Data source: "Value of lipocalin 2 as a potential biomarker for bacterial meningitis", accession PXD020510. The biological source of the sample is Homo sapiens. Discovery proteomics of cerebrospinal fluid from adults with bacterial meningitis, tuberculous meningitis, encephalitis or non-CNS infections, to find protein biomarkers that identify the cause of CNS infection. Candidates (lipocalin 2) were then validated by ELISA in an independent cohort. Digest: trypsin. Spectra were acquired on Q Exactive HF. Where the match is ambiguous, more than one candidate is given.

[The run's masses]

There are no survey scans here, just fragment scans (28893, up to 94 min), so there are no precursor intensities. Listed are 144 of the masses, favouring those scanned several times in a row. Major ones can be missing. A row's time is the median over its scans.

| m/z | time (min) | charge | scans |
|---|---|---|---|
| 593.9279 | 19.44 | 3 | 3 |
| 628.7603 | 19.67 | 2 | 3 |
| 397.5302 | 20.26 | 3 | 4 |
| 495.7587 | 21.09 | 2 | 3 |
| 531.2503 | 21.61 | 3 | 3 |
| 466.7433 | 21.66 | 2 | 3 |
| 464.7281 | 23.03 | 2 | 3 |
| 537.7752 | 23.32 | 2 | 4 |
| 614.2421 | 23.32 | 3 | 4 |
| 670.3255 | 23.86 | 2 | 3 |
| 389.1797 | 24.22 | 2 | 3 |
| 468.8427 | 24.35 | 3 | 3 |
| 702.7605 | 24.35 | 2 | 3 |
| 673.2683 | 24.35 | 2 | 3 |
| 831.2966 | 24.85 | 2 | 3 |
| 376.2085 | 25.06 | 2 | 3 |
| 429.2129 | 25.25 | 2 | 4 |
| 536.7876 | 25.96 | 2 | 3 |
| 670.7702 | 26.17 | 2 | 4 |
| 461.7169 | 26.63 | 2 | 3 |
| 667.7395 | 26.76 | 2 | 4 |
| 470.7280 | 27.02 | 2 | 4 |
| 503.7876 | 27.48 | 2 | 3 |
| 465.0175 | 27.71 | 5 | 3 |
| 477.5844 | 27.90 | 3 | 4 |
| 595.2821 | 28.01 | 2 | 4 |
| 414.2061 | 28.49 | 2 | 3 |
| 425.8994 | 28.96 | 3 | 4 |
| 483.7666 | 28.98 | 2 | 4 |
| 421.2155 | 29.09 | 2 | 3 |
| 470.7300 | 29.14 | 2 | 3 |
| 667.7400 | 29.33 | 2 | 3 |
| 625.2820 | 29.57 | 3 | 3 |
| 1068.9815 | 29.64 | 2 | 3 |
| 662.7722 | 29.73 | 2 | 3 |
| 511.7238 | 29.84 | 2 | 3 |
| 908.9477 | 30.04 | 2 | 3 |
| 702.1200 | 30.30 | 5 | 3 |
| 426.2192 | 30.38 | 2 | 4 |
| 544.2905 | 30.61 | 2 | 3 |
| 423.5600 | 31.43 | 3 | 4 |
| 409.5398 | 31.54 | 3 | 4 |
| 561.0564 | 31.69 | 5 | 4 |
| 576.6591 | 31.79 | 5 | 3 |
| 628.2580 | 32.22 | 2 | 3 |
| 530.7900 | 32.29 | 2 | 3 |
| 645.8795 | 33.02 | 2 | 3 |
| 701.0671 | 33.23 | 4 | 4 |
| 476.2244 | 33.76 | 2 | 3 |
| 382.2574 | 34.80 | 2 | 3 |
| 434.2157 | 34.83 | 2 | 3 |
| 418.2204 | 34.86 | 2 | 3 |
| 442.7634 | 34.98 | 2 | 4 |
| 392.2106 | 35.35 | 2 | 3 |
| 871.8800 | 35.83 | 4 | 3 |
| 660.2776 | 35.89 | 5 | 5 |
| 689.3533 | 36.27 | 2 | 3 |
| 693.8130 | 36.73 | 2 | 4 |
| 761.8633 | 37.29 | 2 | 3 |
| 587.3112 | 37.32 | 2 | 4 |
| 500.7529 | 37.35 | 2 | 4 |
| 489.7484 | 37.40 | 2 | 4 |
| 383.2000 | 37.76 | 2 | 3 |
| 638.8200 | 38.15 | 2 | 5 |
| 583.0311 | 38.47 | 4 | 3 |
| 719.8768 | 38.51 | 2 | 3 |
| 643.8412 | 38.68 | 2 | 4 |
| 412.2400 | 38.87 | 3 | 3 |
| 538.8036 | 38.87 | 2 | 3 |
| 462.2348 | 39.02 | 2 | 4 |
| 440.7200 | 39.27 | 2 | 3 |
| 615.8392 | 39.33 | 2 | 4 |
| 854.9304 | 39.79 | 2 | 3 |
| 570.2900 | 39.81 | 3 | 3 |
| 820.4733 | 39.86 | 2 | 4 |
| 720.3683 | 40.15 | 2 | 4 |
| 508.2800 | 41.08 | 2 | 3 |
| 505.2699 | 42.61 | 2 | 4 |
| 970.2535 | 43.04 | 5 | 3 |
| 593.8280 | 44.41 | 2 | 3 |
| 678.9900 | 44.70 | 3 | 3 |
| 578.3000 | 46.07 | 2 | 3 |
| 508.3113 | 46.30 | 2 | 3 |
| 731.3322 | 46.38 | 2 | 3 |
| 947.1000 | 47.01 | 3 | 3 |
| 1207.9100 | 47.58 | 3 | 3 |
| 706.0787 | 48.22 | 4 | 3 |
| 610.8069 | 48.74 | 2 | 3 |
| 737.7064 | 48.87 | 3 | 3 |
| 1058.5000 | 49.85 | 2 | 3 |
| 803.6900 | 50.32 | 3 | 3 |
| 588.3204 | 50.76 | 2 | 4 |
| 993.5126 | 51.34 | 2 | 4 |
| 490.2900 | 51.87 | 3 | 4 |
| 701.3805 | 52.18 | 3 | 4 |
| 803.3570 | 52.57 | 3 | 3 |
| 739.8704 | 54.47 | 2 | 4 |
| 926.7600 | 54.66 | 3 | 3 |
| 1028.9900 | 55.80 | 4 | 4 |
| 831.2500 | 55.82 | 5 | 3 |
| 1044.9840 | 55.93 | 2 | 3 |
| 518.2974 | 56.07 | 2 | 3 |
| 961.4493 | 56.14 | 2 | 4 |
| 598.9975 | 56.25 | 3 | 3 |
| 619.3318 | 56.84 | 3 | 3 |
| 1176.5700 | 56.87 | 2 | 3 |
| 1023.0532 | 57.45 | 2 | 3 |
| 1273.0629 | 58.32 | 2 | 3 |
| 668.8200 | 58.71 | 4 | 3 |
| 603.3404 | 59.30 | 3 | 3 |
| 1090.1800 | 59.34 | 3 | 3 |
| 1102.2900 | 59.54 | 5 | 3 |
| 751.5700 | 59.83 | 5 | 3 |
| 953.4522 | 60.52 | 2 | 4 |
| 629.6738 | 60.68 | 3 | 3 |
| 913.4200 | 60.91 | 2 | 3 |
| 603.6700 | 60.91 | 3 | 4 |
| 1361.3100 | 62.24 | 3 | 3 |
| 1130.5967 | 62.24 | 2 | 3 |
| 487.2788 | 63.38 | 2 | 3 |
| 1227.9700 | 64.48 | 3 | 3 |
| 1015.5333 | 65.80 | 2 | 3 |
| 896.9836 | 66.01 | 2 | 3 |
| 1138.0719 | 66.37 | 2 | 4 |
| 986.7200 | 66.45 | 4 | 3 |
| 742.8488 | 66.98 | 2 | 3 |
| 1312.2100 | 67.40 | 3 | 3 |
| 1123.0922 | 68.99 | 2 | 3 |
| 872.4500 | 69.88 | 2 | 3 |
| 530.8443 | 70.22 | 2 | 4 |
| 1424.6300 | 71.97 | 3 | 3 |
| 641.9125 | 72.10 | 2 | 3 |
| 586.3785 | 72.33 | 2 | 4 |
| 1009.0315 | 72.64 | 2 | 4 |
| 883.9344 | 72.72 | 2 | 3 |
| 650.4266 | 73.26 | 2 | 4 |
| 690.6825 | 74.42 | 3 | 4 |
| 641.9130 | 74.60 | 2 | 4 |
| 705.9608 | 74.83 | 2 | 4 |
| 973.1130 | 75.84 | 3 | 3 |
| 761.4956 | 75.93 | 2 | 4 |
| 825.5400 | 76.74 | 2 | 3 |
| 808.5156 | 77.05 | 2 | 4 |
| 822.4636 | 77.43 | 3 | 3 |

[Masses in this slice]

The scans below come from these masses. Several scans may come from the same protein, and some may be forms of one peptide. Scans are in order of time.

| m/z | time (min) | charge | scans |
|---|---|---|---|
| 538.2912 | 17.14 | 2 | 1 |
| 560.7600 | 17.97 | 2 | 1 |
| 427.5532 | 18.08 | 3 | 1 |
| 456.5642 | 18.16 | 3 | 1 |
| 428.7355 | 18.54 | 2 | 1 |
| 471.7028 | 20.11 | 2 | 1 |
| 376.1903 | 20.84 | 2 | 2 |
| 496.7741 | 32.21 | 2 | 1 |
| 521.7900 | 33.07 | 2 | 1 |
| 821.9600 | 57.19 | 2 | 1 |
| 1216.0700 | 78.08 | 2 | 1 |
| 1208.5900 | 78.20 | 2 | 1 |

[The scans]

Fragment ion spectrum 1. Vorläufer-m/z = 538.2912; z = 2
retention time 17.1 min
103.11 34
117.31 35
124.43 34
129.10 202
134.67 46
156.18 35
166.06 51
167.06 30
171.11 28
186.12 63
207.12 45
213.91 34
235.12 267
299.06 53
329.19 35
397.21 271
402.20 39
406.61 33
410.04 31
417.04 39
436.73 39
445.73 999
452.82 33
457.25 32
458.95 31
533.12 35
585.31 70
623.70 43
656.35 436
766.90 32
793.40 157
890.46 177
Annotated peaks: 445.73 -> y8 2+ | 656.35 -> y6 | 397.21 -> y7 2+ | 235.12 -> internal PH | 890.46 -> y8 | 793.40 -> y7 | 585.31 -> y5 | 186.12 -> b2 | 207.12 -> internal PH-CO | 329.19 -> y3 | 457.25 -> y4
Suggested sequence: GKPHAQQPGR
Confidence: firm
Protein: Metabotropic glycine receptor (GPR158, Q5T848)

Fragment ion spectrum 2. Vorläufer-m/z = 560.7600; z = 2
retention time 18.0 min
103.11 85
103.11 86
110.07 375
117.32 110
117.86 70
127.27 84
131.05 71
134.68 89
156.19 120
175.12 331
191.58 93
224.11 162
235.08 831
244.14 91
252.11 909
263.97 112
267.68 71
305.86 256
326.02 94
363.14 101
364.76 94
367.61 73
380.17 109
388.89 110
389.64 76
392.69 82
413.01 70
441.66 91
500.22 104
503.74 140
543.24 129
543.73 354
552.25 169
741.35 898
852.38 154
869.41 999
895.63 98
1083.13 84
Annotated peaks: 869.41 -> y7 | 252.11 -> b2 | 741.35 -> y6 | 235.08 -> b2-NH3 | 110.07 -> immonium H | 175.12 -> y1 | 552.25 -> p-NH3 2+ | 224.11 -> a2 | 852.38 -> y7-NH3 | 503.74 -> y8 2+ | 380.17 -> b3 | 363.14 -> b3-NH3
Suggested sequence: NHQSSYQTR
Confidence: firm
Protein: Serum paraoxonase/arylesterase 1 (PON1, P27169)

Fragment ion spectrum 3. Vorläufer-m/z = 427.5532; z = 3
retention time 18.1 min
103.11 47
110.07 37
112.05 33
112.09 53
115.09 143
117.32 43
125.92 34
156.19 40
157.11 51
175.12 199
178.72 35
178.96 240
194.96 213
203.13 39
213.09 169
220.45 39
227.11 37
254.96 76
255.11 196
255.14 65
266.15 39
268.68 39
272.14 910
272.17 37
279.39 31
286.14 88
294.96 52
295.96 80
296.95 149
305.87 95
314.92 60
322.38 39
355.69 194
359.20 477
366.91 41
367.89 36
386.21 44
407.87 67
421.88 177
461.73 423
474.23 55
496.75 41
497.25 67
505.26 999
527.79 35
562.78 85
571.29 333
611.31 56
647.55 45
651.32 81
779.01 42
Annotated peaks: 505.26 -> y9 2+ | 272.14 -> b2 | 359.20 -> y3 | 461.73 -> b8 2+ | 571.29 -> y5 | 175.12 -> y1 | 255.11 -> b2-NH3 | 355.69 -> b6 2+ | 421.88 -> p-NH3 3+ | 213.09 -> internal DP | 286.14 -> y5 2+ | 562.78 -> y10 2+ | 651.32 -> internal PQGRPD | 497.25 -> b4 | 255.14 -> y2-NH3 | 474.23 -> y4 | 112.09 -> immonium R-NH3 | 157.11 -> y1-H2O | 496.75 -> y9-NH3 2+ | 272.17 -> y2
Suggested sequence: RDPQGRPDSPR
Confidence: firm
Protein: Metabotropic glycine receptor (GPR158, Q5T848)

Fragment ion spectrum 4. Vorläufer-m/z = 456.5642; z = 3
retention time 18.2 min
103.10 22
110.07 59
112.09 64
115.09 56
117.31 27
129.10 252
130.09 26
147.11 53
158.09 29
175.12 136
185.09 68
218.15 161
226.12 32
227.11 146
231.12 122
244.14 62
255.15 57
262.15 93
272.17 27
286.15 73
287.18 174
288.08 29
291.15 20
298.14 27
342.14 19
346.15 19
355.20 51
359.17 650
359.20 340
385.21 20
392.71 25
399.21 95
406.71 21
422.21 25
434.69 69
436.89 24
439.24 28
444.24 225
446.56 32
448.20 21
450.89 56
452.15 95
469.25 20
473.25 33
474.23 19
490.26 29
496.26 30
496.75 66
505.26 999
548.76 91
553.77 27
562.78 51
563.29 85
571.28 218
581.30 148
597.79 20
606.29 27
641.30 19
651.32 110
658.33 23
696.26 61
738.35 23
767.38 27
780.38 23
Against scan 3, this peptide measures about 87.03 Da heavier. The peaks in common include that scan's y1, y2, y3, y4, y5, y5 2+, y9 2+ and y10 2+. Shifted by that mass, divided by the ion's charge: that scan's b2 to 359.17 (b3 here), b6 2+ to 399.21 (b7 2+ here).
Annotated peaks: 505.26 -> y9 2+ | 359.17 -> b3 | 359.20 -> y3 | 571.28 -> y5 | 227.11 -> b2-NH3 | 175.12 -> y1 | 651.32 -> internal PQGRPD | 399.21 -> b7 2+ | 548.76 -> b10 2+ | 286.15 -> y5 2+ | 185.09 -> internal SP | 496.75 -> y9-NH3 2+ | 112.09 -> immonium R-NH3 | 244.14 -> b2 | 255.15 -> y2-NH3 | 450.89 -> p-NH3 3+ | 562.78 -> y10 2+ | 226.12 -> internal PQ | 496.26 -> y9-H2O 2+ | 158.09 -> y1-NH3 | 439.24 -> internal PQGR | 767.38 -> y7-NH3 | 553.77 -> y10-H2O 2+ | 272.17 -> y2 | 392.71 -> y7 2+ | 780.38 -> b7-NH3 | 342.14 -> b3-NH3 | 474.23 -> y4 | 641.30 -> b6
Suggested sequence: SRDPQGRPDSPR
Confidence: firm
Protein: Metabotropic glycine receptor (GPR158, Q5T848)

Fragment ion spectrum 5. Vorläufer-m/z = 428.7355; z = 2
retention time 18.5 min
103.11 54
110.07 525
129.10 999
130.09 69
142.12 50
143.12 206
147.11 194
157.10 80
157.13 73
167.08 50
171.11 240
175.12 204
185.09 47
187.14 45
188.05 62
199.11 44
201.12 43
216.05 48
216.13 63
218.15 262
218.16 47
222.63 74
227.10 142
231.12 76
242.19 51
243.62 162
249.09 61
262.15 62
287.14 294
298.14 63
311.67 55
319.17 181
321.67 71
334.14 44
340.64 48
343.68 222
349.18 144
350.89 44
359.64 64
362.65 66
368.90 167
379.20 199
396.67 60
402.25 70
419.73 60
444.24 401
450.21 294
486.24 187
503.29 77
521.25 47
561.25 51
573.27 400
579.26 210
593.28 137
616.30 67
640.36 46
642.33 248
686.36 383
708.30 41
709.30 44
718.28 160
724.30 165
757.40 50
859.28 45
Annotated peaks: 110.07 -> immonium H | 573.27 -> y5 | 686.36 -> y6 | 287.14 -> y5 2+ | 171.11 -> b2 | 343.68 -> y6 2+ | 143.12 -> a2 | 175.12 -> y1 | 379.20 -> y7 2+ | 486.24 -> y4 | 243.62 -> y4 2+ | 349.18 -> y3 | 262.15 -> y2 | 419.73 -> p-H2O 2+ | 757.40 -> y7
Suggested sequence: VALSHSSR
Confidence: firm
Protein: Neuronal pentraxin receptor (NPTXR, O95502)
Probable second peptide in the scan: M[+15.9949]EEMGSR/2 at m/z 428.17, with 319.17 -> y3 | 450.21 -> y4 | 579.26 -> y5 | 708.30 -> y6

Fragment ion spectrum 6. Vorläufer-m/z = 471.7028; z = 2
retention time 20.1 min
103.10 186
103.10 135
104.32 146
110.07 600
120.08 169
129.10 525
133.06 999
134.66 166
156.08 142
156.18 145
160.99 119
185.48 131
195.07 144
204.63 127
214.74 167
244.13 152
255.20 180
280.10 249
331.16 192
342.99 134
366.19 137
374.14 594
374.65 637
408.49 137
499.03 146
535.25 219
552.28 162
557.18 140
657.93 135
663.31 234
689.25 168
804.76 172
Annotated peaks: 133.06 -> y1 | 280.10 -> y2 | 663.31 -> b6 | 535.25 -> b5 | 331.16 -> b3 | 120.08 -> immonium F | 244.13 -> b2
Suggested sequence: KDSGFQM[+15.9949]N
Confidence: firm
Protein: Serotransferrin (TF, P02787)

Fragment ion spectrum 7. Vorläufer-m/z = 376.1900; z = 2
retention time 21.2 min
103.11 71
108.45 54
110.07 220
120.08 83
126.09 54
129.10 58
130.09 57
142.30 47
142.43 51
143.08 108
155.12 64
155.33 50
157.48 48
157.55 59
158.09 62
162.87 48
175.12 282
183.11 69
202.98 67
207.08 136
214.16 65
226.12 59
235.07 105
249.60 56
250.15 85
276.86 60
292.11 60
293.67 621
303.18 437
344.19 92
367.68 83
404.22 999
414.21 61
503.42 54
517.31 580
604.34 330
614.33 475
Annotated peaks: 404.22 -> y4 | 293.67 -> y6-H2O 2+ | 517.31 -> y5 | 303.18 -> y3 | 604.34 -> y6 | 175.12 -> y1 | 207.08 -> a2 | 235.07 -> b2 | 344.19 -> p-CH4SO 2+ | 250.15 -> y5-H2O 2+ | 367.68 -> p-NH3 2+ | 158.09 -> y1-NH3
Suggested sequence: M[+15.9949]SLTGAR
Confidence: good
Protein: Peptidase inhibitor 16 (PI16, Q6UXB8)

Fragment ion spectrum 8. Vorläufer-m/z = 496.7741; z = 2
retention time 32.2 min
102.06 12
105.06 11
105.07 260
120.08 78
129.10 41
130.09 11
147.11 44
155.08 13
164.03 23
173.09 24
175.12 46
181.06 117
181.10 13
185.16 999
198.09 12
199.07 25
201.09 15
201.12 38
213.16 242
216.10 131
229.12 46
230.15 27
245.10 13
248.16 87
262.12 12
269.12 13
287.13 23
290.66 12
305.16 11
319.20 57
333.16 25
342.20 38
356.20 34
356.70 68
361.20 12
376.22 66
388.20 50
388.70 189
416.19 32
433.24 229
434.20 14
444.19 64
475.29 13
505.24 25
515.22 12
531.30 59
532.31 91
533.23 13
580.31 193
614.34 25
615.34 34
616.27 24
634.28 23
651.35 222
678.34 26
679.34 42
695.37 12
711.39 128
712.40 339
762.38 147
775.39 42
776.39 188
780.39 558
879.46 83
Annotated peaks: 185.16 -> a2 | 780.39 -> y8 | 213.16 -> b2 | 433.24 -> y5 | 651.35 -> y7 | 580.31 -> y6 | 762.38 -> y8-H2O | 248.16 -> y2 | 879.46 -> y9 | 120.08 -> immonium F | 376.22 -> y4 | 319.20 -> y3 | 229.12 -> internal VE | 147.11 -> y1 | 129.10 -> y1-H2O | 201.12 -> internal VE-CO | 342.20 -> b3 | 230.15 -> y2-H2O | 333.16 -> internal AFGG | 173.09 -> internal AT | 287.13 -> internal GGAT | 201.09 -> internal EA | 155.08 -> internal AT-H2O | 262.12 -> internal FGG | 290.66 -> y6 2+ | 102.06 -> immonium E | 130.09 -> y1-NH3
Suggested sequence: LVEAFGGATK
Confidence: firm
Protein: Neuronal pentraxin receptor (NPTXR, O95502)

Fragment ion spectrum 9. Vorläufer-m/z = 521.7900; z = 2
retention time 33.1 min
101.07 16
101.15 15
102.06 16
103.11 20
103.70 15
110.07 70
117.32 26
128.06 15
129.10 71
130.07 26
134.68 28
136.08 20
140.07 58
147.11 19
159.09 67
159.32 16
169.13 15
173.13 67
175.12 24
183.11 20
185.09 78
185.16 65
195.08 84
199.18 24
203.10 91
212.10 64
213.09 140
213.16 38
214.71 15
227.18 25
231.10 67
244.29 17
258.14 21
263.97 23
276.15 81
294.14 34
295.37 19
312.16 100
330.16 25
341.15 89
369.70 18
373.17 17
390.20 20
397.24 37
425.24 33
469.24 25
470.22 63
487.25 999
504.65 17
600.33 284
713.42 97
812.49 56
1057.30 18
Annotated peaks: 487.25 -> y4 | 600.33 -> y5 | 213.09 -> b2-H2O | 312.16 -> b3-H2O | 713.42 -> y6 | 203.10 -> a2 | 341.15 -> internal PNE | 276.15 -> y2 | 129.10 -> y1-H2O | 231.10 -> b2 | 185.16 -> internal VI-CO | 212.10 -> internal PN | 470.22 -> y4-NH3 | 812.49 -> y7 | 213.16 -> internal VI | 425.24 -> b4-H2O | 227.18 -> internal II | 469.24 -> y4-H2O | 330.16 -> b3 | 199.18 -> internal II-CO | 258.14 -> y2-H2O | 390.20 -> y3 | 147.11 -> y1 | 373.17 -> y3-NH3 | 102.06 -> a1
Suggested sequence: ETVIIPNEK
Confidence: good
Protein: Mimecan (OGN, P20774)

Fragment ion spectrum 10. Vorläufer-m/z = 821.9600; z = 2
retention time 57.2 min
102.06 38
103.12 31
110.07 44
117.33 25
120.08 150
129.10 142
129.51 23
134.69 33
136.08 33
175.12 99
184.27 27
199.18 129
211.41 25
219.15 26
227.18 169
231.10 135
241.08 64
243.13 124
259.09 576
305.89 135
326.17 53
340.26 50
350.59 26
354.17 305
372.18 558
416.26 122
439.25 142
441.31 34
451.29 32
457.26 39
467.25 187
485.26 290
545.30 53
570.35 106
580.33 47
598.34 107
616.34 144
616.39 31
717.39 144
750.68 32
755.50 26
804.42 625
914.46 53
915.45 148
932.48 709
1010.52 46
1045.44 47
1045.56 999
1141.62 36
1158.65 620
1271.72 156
Annotated peaks: 1045.56 -> y9 | 932.48 -> y8 | 804.42 -> y7 | 1158.65 -> y10 | 259.09 -> b2 | 372.18 -> b3 | 354.17 -> b3-H2O | 485.26 -> b4 | 467.25 -> b4-H2O | 227.18 -> internal LL | 1271.72 -> y11 | 915.45 -> y8-NH3 | 717.39 -> y6 | 616.34 -> y5 | 231.10 -> a2 | 199.18 -> internal LL-CO | 243.13 -> internal EL | 416.26 -> y3 | 598.34 -> b5 | 570.35 -> a5 | 175.12 -> y1 | 241.08 -> b2-H2O | 914.46 -> y8-H2O | 545.30 -> y4 | 340.26 -> internal LLL | 580.33 -> b5-H2O | 457.26 -> a4 | 102.06 -> a1 | 1141.62 -> y10-NH3
Suggested sequence: EELLLLQSTAEQLR
Confidence: good
Protein: Neuronal pentraxin receptor (NPTXR, O95502)

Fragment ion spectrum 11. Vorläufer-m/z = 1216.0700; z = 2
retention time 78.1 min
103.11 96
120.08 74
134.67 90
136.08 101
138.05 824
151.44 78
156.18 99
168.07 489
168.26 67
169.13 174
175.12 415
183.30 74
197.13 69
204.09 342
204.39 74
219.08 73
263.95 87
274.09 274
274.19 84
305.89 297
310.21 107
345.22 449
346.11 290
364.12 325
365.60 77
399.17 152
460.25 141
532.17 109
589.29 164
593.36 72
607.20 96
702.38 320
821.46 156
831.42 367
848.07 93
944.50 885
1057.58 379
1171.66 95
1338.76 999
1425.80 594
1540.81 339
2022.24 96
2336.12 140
Annotated peaks: 1338.76 -> y12 | 944.50 -> y8 | 1425.80 -> y13 | 345.22 -> y3 | 175.12 -> y1 | 1057.58 -> y9 | 831.42 -> y7 | 1540.81 -> y14 | 364.12 -> b3 | 702.38 -> y6 | 346.11 -> b3-H2O | 589.29 -> y5 | 399.17 -> internal PWD | 460.25 -> y4 | 532.17 -> b5-H2O | 607.20 -> b6 | 274.19 -> y2 | 219.08 -> internal M[+15.9949]A
Suggested sequence: DTM[+15.9949]ADGPWDSPALILELEDAVR via the M+1 peak
Confidence: firm
Protein: Neuronal pentraxin receptor (NPTXR, O95502)

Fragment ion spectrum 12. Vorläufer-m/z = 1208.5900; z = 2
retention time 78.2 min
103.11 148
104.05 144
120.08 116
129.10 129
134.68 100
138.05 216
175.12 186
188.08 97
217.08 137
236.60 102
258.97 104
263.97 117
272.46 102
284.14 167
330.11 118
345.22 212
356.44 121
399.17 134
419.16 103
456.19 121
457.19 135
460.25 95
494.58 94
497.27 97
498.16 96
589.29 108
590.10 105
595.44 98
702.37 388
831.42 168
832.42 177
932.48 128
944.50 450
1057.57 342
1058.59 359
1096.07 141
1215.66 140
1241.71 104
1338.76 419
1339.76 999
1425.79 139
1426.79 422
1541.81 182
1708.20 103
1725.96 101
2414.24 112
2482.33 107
Annotated peaks: 1339.76 -> y12 isotope | 944.50 -> y8 | 1426.79 -> y13 isotope | 1338.76 -> y12 | 702.37 -> y6 | 1057.57 -> y9 | 345.22 -> y3 | 175.12 -> y1 | 832.42 -> y7 isotope | 831.42 -> y7 | 104.05 -> immonium M | 1425.79 -> y13 | 217.08 -> b2 | 399.17 -> internal PWD | 932.48 -> y17-NH3 2+ | 456.19 -> internal DGPW | 330.11 -> b3-H2O | 589.29 -> y5 | 1241.71 -> y11 | 419.16 -> b4 | 460.25 -> y4
Suggested sequence: DTMADGPWDSPALILELEDAVR via the M+2 peak
Confidence: firm
Protein: Neuronal pentraxin receptor (NPTXR, O95502)

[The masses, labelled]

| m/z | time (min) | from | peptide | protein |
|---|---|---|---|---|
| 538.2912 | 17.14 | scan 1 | GKPHAQQPGR | GPR158 |
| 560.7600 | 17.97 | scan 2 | NHQSSYQTR | PON1 |
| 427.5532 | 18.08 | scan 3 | RDPQGRPDSPR | GPR158 |
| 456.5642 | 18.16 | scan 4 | SRDPQGRPDSPR | GPR158 |
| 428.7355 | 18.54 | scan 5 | VALSHSSR | NPTXR |
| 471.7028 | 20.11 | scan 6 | KDSGFQM[+15.9949]N | TF |
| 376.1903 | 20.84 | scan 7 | M[+15.9949]SLTGAR | PI16 |
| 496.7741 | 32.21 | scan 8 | LVEAFGGATK | NPTXR |
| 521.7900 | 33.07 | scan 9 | ETVIIPNEK | OGN |
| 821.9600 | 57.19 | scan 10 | EELLLLQSTAEQLR | NPTXR |
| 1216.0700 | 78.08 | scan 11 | DTM[+15.9949]ADGPWDSPALILELEDAVR via the M+1 peak | NPTXR |
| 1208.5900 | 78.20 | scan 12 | DTMADGPWDSPALILELEDAVR via the M+2 peak | NPTXR |

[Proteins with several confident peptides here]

- Scans 1, 3 and 4: 3 peptides of Metabotropic glycine receptor (GPR158, Q5T848). These scans cover residues 25-36 and 42-51 of its 1215 residues.
- Scans 5, 8, 10, 11 and 12: 4 peptides of Neuronal pentraxin receptor (NPTXR, O95502). These scans cover residues 121-134, 177-198, 254-261 and 479-488 of its 500 residues.